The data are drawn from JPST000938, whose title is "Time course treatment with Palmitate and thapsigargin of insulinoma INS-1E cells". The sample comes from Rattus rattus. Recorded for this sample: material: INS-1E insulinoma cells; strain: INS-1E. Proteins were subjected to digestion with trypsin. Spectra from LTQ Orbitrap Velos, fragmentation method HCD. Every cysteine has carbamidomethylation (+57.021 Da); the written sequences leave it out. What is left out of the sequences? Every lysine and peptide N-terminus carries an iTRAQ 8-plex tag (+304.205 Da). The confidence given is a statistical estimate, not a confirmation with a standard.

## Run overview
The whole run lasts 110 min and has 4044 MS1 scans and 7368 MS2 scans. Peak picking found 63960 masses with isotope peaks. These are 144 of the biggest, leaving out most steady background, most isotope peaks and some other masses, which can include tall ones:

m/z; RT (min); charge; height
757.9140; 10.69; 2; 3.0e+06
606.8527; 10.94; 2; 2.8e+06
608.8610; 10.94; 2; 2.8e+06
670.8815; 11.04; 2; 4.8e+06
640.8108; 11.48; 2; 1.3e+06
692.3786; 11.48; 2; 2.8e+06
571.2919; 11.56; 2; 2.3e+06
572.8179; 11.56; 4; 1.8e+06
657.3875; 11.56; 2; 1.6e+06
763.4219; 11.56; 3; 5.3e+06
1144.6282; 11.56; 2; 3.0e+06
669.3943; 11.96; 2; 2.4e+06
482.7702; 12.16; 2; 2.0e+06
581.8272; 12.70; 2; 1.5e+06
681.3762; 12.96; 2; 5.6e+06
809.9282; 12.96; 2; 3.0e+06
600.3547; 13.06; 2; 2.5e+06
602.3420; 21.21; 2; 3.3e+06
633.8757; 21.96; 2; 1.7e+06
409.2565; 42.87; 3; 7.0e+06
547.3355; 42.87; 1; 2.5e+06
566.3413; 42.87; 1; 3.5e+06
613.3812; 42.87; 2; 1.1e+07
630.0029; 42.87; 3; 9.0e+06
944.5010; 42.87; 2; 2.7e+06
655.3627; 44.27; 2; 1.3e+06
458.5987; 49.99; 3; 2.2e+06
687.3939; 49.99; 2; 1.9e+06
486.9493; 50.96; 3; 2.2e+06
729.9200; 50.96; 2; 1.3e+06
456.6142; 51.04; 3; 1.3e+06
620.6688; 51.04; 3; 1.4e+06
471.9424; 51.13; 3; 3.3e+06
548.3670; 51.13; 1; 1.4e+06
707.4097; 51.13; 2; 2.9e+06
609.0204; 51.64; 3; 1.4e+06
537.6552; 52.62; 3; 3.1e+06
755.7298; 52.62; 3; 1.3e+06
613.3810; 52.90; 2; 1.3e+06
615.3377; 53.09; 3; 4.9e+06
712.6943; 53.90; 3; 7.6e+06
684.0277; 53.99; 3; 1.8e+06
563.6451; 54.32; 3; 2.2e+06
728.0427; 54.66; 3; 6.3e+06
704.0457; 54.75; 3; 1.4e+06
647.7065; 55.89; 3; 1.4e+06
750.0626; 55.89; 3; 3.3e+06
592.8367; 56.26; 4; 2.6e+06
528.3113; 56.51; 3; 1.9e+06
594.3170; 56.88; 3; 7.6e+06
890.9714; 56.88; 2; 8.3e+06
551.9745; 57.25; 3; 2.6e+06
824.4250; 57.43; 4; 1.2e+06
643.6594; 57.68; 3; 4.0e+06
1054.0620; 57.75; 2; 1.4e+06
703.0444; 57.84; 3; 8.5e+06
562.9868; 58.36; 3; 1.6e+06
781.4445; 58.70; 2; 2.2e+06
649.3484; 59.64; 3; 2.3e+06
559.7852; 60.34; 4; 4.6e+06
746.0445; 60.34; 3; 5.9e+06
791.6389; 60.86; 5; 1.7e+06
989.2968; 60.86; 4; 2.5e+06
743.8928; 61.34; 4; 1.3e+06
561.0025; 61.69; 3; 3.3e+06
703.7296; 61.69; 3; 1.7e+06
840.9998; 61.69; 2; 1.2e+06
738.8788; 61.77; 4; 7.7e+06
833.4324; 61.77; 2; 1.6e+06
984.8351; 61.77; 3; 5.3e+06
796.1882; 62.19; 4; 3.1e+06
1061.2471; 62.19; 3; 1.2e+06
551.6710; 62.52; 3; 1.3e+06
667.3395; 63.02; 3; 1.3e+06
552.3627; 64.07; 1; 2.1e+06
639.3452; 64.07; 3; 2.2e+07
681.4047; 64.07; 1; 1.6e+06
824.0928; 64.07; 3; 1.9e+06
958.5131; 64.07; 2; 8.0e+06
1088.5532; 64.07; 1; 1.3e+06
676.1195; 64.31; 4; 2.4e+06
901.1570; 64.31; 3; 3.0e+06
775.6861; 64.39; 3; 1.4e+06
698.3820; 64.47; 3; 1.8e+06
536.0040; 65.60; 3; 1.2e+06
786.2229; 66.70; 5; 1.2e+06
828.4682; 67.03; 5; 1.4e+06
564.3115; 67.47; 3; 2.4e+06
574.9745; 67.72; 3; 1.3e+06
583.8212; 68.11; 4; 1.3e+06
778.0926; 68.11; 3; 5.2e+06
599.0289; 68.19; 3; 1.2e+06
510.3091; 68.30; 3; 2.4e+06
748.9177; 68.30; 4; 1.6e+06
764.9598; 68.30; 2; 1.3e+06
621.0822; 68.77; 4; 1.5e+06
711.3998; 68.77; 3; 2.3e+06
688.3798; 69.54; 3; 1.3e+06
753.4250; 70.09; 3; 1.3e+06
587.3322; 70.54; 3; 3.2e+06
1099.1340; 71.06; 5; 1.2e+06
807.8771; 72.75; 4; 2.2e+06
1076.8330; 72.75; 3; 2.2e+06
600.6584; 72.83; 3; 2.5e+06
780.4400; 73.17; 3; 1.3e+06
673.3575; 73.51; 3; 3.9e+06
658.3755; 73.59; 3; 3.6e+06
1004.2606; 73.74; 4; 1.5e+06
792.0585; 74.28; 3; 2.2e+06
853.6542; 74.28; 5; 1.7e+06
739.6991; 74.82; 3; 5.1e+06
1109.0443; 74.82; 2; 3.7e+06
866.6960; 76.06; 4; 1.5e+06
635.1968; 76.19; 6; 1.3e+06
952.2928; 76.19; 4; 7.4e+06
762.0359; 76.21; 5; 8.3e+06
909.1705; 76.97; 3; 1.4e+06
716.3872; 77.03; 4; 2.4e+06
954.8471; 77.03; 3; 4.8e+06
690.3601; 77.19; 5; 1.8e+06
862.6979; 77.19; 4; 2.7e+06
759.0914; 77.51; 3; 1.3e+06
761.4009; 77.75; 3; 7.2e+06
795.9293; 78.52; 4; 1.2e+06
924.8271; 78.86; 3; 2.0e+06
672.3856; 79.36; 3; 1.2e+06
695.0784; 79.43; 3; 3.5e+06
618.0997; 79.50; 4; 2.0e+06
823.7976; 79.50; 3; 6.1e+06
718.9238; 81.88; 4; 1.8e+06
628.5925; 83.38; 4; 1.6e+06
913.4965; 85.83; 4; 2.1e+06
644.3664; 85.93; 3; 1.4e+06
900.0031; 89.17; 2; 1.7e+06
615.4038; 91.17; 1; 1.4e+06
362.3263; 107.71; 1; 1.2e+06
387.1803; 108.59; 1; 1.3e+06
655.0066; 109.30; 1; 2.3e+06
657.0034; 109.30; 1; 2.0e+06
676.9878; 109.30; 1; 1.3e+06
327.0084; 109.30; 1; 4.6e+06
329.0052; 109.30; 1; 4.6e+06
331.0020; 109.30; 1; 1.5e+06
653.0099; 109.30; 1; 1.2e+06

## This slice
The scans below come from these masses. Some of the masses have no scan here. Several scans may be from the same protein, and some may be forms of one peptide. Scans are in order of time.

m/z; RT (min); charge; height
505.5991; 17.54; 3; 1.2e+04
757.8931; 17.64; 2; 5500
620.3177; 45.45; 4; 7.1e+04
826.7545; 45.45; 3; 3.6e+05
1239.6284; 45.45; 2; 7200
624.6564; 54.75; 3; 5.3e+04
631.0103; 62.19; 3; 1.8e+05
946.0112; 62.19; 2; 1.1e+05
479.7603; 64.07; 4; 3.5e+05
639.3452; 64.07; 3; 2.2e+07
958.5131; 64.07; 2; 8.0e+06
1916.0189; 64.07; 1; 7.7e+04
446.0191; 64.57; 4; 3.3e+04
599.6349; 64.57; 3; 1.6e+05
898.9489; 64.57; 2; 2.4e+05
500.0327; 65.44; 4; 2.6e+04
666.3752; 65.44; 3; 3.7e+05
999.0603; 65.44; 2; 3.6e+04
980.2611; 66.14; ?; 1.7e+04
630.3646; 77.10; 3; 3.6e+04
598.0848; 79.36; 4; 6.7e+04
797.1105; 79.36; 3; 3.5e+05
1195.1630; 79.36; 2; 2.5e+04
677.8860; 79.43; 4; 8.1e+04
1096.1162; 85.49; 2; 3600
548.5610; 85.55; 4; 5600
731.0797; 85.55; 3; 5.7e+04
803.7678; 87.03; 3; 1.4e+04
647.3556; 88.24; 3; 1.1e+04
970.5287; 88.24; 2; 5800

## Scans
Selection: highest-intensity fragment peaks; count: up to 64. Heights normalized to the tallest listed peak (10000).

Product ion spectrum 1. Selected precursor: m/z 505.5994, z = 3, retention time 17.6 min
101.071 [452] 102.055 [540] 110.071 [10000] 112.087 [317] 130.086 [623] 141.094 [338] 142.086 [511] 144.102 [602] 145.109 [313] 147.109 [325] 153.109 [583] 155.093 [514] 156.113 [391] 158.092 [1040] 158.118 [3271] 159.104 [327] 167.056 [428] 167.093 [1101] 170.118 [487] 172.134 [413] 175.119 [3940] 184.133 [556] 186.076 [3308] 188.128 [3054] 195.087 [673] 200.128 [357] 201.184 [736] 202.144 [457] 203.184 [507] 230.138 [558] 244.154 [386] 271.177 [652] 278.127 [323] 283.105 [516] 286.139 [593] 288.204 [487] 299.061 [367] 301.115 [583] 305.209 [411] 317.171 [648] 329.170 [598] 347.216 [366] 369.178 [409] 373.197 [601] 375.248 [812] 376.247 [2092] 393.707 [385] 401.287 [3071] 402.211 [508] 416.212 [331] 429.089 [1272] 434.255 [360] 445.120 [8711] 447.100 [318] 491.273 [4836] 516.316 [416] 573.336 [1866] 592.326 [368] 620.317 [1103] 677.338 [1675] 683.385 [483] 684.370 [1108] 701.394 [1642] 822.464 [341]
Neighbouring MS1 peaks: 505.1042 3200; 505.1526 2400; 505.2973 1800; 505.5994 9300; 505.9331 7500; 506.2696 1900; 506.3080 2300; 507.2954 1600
Interpretation: ADEGHQGDLLR
Reliability: 99%
Competing matches: n/a
Source protein: Bromodomain PHD finger transcription factor (Bptf, A0A8I5ZVH2, Rattus norvegicus)
Ions assigned:
immonium Q: 101.071
immonium E: 102.055
immonium H: 110.071
immonium R-NH3: 112.087
y1-NH3: 158.092
int. GH-CO: 167.093
y1: 175.119
int. GH: 195.087
y2-NH3: 271.177
int. GDL: 286.139
y2: 288.204
int. QGD: 301.115
whole tag: 305.209
b1: 376.247
y3: 401.287
b2: 491.273
y4: 516.316
y5: 573.336
a3: 592.326
b3: 620.317
b4: 677.338
y6-H2O: 683.385
y6-NH3: 684.370
y6: 701.394

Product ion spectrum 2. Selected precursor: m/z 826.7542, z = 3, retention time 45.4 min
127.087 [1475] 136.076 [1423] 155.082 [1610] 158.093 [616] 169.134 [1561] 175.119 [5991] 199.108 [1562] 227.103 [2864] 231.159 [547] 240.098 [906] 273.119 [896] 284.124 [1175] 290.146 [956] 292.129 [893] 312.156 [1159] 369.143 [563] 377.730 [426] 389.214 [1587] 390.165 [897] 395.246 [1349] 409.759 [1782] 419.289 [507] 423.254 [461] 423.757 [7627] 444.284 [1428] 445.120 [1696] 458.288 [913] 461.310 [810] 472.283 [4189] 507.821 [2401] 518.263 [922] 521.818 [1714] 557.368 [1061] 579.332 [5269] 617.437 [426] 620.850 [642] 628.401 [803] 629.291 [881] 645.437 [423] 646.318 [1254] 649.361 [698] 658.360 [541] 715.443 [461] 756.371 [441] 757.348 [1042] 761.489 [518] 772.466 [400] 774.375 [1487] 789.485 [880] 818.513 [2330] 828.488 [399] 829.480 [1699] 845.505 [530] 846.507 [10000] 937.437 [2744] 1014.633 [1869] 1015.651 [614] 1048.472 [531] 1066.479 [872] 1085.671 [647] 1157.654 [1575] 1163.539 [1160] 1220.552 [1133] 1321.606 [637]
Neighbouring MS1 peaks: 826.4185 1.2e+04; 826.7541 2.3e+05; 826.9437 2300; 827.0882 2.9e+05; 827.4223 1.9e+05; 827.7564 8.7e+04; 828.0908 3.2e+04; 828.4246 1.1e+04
Interpretation: RLASGGPVDTGPEYQQEVDR
Reliability: 99%
Competing matches: n/a
Source protein: ATP synthase peripheral stalk subunit F6, mitochondrial (Atp5pf, P21571, Rattus norvegicus)
Ions assigned:
int. GP-CO: 127.087
immonium Y: 136.076
int. GP: 155.082
y1-NH3: 158.093
y1: 175.119
int. PE-CO: 199.108
int. PE: 227.103
b1²⁺: 231.159
y2-NH3: 273.119
int. GPE: 284.124
y2: 290.146
int. YQ: 292.129
int. PVD: 312.156
y3: 389.214
int. PEY: 390.165
b5²⁺: 395.246
b6²⁺: 423.757
b1: 461.310
b7²⁺: 472.283
y4: 518.263
b8²⁺: 521.818
b2-NH3: 557.368
b9²⁺: 579.332
a3: 617.437
b10-H2O²⁺: 620.850
b3-NH3: 628.401
y5-NH3: 629.291
b3: 645.437
y5: 646.318
b11-H2O²⁺: 649.361
b11²⁺: 658.360
b4-NH3: 715.443
y6-H2O: 756.371
y6-NH3: 757.348
a5: 761.489
b5-NH3: 772.466
y6: 774.375
b5: 789.485
a6: 818.513
b6-H2O: 828.488
b6-NH3: 829.480
b6: 846.507
y7: 937.437
y8-H2O: 1048.472
y8: 1066.479
b9: 1157.654
y9: 1163.539
y10: 1220.552
y11: 1321.606

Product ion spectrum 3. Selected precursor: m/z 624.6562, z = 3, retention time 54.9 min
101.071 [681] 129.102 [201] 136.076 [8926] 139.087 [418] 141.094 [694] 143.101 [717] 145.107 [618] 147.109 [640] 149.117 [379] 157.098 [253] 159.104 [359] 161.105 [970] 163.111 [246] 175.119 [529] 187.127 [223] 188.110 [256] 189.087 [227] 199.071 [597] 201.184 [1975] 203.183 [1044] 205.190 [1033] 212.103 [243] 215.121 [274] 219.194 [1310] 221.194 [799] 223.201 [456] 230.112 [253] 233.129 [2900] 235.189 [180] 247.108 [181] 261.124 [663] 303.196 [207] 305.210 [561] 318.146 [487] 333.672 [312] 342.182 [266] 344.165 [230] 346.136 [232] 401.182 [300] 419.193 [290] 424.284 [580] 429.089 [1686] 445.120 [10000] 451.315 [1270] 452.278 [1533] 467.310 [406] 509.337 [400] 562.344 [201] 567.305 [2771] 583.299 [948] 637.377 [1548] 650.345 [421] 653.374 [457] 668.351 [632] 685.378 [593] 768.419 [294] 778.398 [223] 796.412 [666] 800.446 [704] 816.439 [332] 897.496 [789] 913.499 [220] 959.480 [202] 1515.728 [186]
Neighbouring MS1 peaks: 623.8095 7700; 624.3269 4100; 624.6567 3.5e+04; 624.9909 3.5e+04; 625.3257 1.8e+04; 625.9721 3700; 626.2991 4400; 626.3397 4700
Interpretation: unassigned

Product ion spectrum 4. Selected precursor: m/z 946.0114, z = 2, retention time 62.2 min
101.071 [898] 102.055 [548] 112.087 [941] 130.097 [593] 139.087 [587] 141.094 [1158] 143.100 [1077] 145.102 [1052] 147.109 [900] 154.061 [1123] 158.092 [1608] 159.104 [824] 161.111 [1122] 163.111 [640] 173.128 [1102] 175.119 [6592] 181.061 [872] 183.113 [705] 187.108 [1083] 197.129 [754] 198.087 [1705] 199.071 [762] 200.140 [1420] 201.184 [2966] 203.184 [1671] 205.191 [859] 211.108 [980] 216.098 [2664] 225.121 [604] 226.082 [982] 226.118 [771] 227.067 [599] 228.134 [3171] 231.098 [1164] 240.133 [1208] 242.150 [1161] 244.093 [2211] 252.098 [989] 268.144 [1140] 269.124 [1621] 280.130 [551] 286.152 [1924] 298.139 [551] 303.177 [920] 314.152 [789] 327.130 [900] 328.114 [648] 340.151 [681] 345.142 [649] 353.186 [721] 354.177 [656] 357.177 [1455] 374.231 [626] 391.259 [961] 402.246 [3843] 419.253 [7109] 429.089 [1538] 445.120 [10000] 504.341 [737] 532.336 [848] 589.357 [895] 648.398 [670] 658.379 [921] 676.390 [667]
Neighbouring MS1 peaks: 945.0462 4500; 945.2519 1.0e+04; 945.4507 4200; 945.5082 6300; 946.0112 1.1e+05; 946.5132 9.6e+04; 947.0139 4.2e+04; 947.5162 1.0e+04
Interpretation: NLGSINTELQDVQR
Reliability: 99%
Competing matches: n/a
Source protein: Vesicle-trafficking protein SEC22b (Sec22b, Q4KM74, Rattus norvegicus)
Ions assigned:
immonium Q: 101.071
immonium E: 102.055
immonium R-NH3: 112.087
y1-NH3: 158.092
y1: 175.119
y2-NH3: 286.152
y2: 303.177
int. NTE-H2O: 327.130
int. NTE: 345.142
int. LQD: 357.177
a1: 391.259
y3: 402.246
b1: 419.253
a2: 504.341
b2: 532.336
b3: 589.357
a4: 648.398
b4-H2O: 658.379
b4: 676.390

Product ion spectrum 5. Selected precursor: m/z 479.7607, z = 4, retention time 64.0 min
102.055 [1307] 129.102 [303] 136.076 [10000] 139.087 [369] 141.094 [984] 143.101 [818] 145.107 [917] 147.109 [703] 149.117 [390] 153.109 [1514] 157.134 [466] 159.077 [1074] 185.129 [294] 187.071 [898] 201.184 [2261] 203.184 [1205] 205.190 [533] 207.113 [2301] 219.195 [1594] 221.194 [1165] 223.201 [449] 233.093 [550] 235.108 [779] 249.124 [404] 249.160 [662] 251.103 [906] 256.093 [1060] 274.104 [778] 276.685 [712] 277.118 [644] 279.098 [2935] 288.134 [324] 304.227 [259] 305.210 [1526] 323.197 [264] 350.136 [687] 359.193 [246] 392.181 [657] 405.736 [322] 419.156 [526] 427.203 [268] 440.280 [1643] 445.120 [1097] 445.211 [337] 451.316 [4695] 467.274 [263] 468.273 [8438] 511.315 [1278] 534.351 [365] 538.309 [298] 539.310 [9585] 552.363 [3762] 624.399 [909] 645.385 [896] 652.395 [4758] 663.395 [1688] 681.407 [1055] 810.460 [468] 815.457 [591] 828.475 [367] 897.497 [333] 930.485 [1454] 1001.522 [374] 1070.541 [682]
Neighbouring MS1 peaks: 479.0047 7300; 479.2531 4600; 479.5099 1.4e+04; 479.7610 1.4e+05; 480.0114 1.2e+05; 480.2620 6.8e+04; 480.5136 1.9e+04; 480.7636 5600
Interpretation: YALYDASFETK
Reliability: 99%
Competing matches: n/a
Source protein: Destrin (Dstn, Q7M0E3, Rattus norvegicus)
Ions assigned:
immonium E: 102.055
immonium Y: 136.076
int. AL-CO: 157.134
int. AS: 159.077
int. AL: 185.129
int. DA: 187.071
int. SF-CO: 207.113
int. SF: 235.108
int. FE-CO: 249.124
int. YD-CO: 251.103
int. DAS-H2O: 256.093
int. DAS: 274.104
y2²⁺: 276.685
int. FE: 277.118
int. YD: 279.098
whole tag: 305.210
int. YDA: 350.136
int. LYD: 392.181
y4-H2O²⁺: 405.736
a1: 440.280
y1: 451.316
b1: 468.273
a2: 511.315
y2-H2O: 534.351
b2: 539.310
y2: 552.363
a3: 624.399
b3: 652.395
y3-H2O: 663.395
y3: 681.407
y4-H2O: 810.460
b4: 815.457
y4: 828.475
y5-H2O: 897.497
b5: 930.485
b6: 1001.522
b7-H2O: 1070.541

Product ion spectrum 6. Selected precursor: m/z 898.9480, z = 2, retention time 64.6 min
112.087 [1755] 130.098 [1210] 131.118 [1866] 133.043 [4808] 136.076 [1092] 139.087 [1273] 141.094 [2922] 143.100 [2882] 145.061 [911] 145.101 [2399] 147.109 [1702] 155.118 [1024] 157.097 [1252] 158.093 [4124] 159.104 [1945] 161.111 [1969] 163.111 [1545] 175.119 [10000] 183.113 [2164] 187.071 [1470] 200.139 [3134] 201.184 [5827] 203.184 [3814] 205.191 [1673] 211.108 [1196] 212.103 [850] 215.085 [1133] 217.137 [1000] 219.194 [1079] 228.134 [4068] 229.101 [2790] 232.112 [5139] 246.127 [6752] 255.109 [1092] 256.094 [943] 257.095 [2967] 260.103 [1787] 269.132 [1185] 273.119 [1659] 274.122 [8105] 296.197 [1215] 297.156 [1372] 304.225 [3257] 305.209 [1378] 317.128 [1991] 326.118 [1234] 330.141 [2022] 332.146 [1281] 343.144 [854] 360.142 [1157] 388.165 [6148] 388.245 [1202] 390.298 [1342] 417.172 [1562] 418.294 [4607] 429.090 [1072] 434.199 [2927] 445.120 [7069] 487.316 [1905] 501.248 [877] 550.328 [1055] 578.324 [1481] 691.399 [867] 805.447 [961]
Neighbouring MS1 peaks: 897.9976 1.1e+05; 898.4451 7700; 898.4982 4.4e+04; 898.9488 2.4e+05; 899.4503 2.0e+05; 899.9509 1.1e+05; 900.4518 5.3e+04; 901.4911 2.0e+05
Interpretation: LCLNICVGESGDR
Reliability: 99%
Competing matches: n/a
Source protein: Large ribosomal subunit protein uL5 (Rpl11, P62914, Rattus norvegicus)
Ions assigned:
immonium R-NH3: 112.087
immonium C(cam): 133.043
y1-NH3: 158.093
y1: 175.119
y2-NH3: 273.119
whole tag: 305.209
int. CVG: 317.128
y3-NH3: 330.141
int. CLN: 388.165
a1: 390.298
y4-NH3: 417.172
b1: 418.294
y4: 434.199
int. CLNI: 501.248
a2: 550.328
b2: 578.324
b3: 691.399
b4: 805.447

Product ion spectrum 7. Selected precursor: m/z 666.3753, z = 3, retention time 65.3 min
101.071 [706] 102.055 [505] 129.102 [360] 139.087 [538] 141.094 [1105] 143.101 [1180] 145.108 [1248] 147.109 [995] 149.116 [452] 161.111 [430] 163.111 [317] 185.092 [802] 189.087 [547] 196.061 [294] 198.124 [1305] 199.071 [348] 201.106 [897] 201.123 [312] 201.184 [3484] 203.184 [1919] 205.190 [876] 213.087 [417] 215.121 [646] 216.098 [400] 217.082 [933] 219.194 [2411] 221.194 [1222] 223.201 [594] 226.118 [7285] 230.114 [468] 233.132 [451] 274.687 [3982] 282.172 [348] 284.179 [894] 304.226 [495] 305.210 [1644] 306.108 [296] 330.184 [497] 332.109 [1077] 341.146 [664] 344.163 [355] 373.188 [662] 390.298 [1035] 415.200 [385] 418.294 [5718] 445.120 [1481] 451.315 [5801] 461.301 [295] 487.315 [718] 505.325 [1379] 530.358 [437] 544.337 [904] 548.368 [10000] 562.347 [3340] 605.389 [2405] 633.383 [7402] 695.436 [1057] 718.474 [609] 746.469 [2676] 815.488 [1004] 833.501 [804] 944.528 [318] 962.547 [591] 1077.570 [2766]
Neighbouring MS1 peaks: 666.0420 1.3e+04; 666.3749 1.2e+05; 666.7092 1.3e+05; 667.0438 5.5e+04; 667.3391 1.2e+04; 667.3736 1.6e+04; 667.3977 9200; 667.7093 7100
Interpretation: LSGALSEDPQFPK
Reliability: 99%
Competing matches: n/a
Source protein: Sulfhydryl oxidase 1 (Qsox1, Q6IUU3, Rattus norvegicus)
Ions assigned:
immonium Q: 101.071
immonium E: 102.055
int. DP-CO: 185.092
int. SE-CO: 189.087
int. PQ-CO: 198.124
int. SE-H2O: 199.071
int. LS: 201.123
int. DP: 213.087
int. SGA: 216.098
int. SE: 217.082
int. PQ: 226.118
y2²⁺: 274.687
whole tag: 305.210
int. SED: 332.109
int. DPQ: 341.146
int. PQF: 373.188
a1: 390.298
b1: 418.294
y1: 451.315
b2-H2O: 487.315
b2: 505.325
y2-H2O: 530.358
b3-H2O: 544.337
y2: 548.368
b3: 562.347
a4: 605.389
b4: 633.383
y3: 695.436
a5: 718.474
b5: 746.469
b6-H2O: 815.488
b6: 833.501
b7-H2O: 944.528
b7: 962.547
b8: 1077.570

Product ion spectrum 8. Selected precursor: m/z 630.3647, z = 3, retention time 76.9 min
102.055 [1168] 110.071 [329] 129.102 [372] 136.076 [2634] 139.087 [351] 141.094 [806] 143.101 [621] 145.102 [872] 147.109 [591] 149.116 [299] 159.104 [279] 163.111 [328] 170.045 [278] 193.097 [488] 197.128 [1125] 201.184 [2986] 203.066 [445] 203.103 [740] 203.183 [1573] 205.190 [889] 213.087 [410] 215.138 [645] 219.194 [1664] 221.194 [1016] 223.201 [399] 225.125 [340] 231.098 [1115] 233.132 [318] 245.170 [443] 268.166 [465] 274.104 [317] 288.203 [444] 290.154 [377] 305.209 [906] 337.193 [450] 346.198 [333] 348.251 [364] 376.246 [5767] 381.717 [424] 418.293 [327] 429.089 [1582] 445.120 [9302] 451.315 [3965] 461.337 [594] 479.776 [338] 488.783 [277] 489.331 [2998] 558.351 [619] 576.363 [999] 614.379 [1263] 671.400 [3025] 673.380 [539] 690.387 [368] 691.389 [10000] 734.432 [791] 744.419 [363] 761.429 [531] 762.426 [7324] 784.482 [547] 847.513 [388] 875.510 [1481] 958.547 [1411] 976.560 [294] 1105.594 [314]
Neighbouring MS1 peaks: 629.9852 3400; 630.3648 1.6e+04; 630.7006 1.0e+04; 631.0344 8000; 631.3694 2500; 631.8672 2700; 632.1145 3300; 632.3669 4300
Interpretation: ALSDALTELGYK
Reliability: 99%
Competing matches: n/a
Source protein: Serine hydroxymethyltransferase (Shmt1, Q6TXG7, Rattus norvegicus)
Ions assigned:
immonium E: 102.055
immonium Y: 136.076
int. LT-H2O: 197.128
int. SD: 203.066
int. TE-CO: 203.103
int. TE-H2O: 213.087
int. LT: 215.138
int. TE: 231.098
int. SDA: 274.104
whole tag: 305.209
a1: 348.251
b1: 376.246
y1: 451.315
a2: 461.337
b2: 489.331
b3-H2O: 558.351
b3: 576.363
y2: 614.379
y3: 671.400
b4-H2O: 673.380
b4: 691.389
a5: 734.432
b5-H2O: 744.419
b5: 762.426
y4: 784.482
a6: 847.513
b6: 875.510
b7-H2O: 958.547
b7: 976.560
b8: 1105.594

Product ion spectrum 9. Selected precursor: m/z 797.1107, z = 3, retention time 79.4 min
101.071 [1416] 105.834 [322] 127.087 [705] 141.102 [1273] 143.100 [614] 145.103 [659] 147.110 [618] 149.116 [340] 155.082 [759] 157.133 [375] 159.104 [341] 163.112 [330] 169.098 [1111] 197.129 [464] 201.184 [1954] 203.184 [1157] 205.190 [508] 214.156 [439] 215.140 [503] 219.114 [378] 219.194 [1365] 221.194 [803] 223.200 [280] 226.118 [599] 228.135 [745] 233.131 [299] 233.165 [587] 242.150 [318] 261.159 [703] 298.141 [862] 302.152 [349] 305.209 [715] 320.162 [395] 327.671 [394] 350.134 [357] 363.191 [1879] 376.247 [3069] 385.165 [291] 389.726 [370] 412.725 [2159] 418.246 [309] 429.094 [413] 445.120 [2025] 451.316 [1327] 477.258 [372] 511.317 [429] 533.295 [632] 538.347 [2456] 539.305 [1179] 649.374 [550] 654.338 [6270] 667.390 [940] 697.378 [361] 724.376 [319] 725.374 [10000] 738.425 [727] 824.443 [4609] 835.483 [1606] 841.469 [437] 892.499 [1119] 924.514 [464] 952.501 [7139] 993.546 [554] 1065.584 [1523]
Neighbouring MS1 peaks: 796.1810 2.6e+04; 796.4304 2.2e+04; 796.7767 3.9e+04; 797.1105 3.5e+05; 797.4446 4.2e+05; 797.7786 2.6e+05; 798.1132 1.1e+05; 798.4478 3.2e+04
Interpretation: AYDAVQLFALTGPAESK
Reliability: 99%
Competing matches: n/a
Source protein: Guanine nucleotide-binding protein G(z) subunit alpha (Gnaz, P19627, Rattus norvegicus)
Ions assigned:
immonium Q: 101.071
int. GP-CO: 127.087
int. PA-CO: 141.102
int. GP: 155.082
int. PA: 169.098
int. LT-H2O: 197.129
int. QL-CO: 214.156
int. LT: 215.140
int. FA: 219.114
int. GPA: 226.118
int. VQ: 228.135
int. LF-CO: 233.165
int. QL: 242.150
int. LF: 261.159
int. PAE: 298.141
whole tag: 305.209
int. YDA: 350.134
b1: 376.247
int. PAES: 385.165
y5²⁺: 418.246
y1: 451.316
a2: 511.317
y2: 538.347
b2: 539.305
y3-H2O: 649.374
b3: 654.338
y3: 667.390
a4: 697.378
b4: 725.374
y4: 738.425
b5: 824.443
y5: 835.483
y6: 892.499
a6: 924.514
b6: 952.501
y7: 993.546
b7: 1065.584

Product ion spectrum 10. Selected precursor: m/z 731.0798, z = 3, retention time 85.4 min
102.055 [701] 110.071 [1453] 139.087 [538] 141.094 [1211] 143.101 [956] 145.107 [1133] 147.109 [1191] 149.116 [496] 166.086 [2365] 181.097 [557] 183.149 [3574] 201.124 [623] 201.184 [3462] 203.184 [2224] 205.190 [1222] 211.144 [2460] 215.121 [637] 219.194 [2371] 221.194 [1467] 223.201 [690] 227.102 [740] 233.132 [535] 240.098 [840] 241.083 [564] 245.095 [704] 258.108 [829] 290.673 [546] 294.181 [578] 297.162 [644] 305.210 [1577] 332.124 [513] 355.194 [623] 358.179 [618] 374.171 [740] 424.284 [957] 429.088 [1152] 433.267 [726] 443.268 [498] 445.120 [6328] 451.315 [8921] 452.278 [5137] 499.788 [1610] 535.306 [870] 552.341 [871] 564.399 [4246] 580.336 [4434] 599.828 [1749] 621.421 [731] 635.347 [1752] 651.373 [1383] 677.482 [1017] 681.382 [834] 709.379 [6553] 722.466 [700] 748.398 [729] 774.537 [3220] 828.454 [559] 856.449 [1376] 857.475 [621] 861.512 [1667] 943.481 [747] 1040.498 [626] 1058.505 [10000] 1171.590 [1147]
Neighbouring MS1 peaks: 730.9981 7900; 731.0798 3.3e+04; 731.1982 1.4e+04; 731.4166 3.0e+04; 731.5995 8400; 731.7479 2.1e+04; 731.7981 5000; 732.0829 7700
Interpretation: FQEFSDIVM[+15.9949]PLIK
Reliability: 99%
Competing matches: n/a
Source protein: Ecm29 proteasome adaptor and scaffold (Ecpas, A0A8I6A123, Rattus norvegicus)
Ions assigned:
immonium E: 102.055
int. PL-CO: 183.149
int. PL: 211.144
int. QE-H2O: 240.098
int. M[+15.9949]P: 245.095
int. QE: 258.108
whole tag: 305.210
int. M[+15.9949]PL: 358.179
a1: 424.284
y1: 451.315
b1: 452.278
a2: 552.341
y2: 564.399
b2: 580.336
y3: 677.482
a3: 681.382
b3: 709.379
y4: 774.537
a4: 828.454
b4: 856.449
b5: 943.481
b6-H2O: 1040.498
b6: 1058.505
b7: 1171.590

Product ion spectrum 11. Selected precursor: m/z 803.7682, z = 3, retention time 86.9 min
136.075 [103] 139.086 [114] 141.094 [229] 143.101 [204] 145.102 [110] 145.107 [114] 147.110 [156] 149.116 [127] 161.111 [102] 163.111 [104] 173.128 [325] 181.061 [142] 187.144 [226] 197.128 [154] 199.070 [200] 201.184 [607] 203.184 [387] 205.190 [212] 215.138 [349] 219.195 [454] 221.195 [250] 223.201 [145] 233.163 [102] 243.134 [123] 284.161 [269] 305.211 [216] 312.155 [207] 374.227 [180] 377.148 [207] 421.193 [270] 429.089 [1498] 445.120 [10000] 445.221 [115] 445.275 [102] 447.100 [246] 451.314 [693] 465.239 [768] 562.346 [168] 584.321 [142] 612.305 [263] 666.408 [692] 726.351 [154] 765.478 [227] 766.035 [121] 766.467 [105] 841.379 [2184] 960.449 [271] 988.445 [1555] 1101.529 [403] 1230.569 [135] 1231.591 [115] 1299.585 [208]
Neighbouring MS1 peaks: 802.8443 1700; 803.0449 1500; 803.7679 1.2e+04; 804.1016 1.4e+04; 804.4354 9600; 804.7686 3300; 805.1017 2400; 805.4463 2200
Interpretation: CFNDFIESLTLVSQK
Reliability: 99%
Competing matches: n/a
Source protein: Large neutral amino acids transporter small subunit 2 (Slc7a8, Q9WVR6, Rattus norvegicus)
Ions assigned:
whole tag: 305.211
y4-H2O²⁺: 374.227
int. FND: 377.148
y1: 451.314
b1: 465.239
y2-NH3: 562.346
a2: 584.321
b2: 612.305
y3: 666.408
b3: 726.351
y4: 765.478
b4: 841.379
a5: 960.449
b5: 988.445
b6: 1101.529
b7: 1230.569
b7 13C: 1231.591
b8-H2O: 1299.585

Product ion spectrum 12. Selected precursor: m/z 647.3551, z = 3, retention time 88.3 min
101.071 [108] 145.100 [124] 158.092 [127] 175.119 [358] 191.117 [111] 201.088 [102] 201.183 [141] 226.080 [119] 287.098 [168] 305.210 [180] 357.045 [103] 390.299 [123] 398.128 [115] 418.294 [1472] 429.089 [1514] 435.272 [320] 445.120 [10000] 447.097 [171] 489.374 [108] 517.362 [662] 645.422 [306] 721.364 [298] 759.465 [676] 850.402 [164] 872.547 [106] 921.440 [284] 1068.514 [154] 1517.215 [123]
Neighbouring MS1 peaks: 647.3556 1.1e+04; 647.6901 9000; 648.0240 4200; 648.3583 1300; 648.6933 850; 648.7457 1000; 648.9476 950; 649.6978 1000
Interpretation: LVQNLFAEGNDLFR
Reliability: 99%
Competing matches: n/a
Source protein: Zinc finger CCCH-type containing 7B (Zc3h7b, A0ABK0L6W0, Rattus norvegicus)
Ions assigned:
immonium Q: 101.071
y1-NH3: 158.092
y1: 175.119
int. GND: 287.098
whole tag: 305.210
a1: 390.299
b1: 418.294
y3: 435.272
a2: 489.374
b2: 517.362
b3: 645.422
y6: 721.364
b4: 759.465
y7: 850.402
b5: 872.547
y8: 921.440
y9: 1068.514

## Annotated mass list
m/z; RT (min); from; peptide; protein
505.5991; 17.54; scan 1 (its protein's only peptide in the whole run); ADEGHQGDLLR; Bptf (rests on one peptide)
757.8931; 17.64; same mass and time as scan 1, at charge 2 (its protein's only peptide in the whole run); ADEGHQGDLLR; Bptf (rests on one peptide)
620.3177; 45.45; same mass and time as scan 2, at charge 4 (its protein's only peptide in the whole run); RLASGGPVDTGPEYQQEVDR; Atp5pf (rests on one peptide)
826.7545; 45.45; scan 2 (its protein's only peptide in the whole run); RLASGGPVDTGPEYQQEVDR; Atp5pf (rests on one peptide)
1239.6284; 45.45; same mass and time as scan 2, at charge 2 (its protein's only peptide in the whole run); RLASGGPVDTGPEYQQEVDR; Atp5pf (rests on one peptide)
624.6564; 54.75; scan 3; unlabelled; -
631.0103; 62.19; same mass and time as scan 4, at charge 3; NLGSINTELQDVQR; Sec22b
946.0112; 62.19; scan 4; NLGSINTELQDVQR; Sec22b
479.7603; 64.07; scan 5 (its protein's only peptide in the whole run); YALYDASFETK; Dstn (rests on one peptide)
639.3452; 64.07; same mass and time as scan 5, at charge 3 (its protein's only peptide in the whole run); YALYDASFETK; Dstn (rests on one peptide)
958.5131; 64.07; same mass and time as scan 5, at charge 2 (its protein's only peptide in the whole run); YALYDASFETK; Dstn (rests on one peptide)
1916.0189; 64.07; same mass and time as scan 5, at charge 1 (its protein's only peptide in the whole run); YALYDASFETK; Dstn (rests on one peptide)
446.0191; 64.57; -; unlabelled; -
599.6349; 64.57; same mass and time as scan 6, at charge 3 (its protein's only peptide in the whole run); LCLNICVGESGDR; Rpl11 (rests on one peptide)
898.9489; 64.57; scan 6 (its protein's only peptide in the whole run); LCLNICVGESGDR; Rpl11 (rests on one peptide)
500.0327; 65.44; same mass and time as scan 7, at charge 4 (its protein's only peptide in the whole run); LSGALSEDPQFPK; Qsox1 (rests on one peptide)
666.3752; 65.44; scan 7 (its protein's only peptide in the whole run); LSGALSEDPQFPK; Qsox1 (rests on one peptide)
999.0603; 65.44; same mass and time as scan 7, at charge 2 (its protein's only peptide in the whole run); LSGALSEDPQFPK; Qsox1 (rests on one peptide)
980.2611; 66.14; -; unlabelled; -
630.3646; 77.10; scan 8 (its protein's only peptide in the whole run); ALSDALTELGYK; Shmt1 (rests on one peptide)
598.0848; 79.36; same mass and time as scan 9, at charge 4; AYDAVQLFALTGPAESK; Gnaz
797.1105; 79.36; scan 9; AYDAVQLFALTGPAESK; Gnaz
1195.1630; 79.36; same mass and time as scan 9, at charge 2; AYDAVQLFALTGPAESK; Gnaz
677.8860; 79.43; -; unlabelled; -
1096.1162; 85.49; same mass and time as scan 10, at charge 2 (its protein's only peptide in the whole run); FQEFSDIVM[+15.9949]PLIK; Ecpas (rests on one peptide)
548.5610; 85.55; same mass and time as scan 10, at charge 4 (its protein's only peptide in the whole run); FQEFSDIVM[+15.9949]PLIK; Ecpas (rests on one peptide)
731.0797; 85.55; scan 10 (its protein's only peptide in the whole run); FQEFSDIVM[+15.9949]PLIK; Ecpas (rests on one peptide)
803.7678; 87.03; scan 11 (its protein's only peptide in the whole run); CFNDFIESLTLVSQK; Slc7a8 (rests on one peptide)
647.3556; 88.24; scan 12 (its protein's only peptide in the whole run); LVQNLFAEGNDLFR; Zc3h7b (rests on one peptide)
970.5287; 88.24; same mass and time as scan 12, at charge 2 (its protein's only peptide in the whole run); LVQNLFAEGNDLFR; Zc3h7b (rests on one peptide)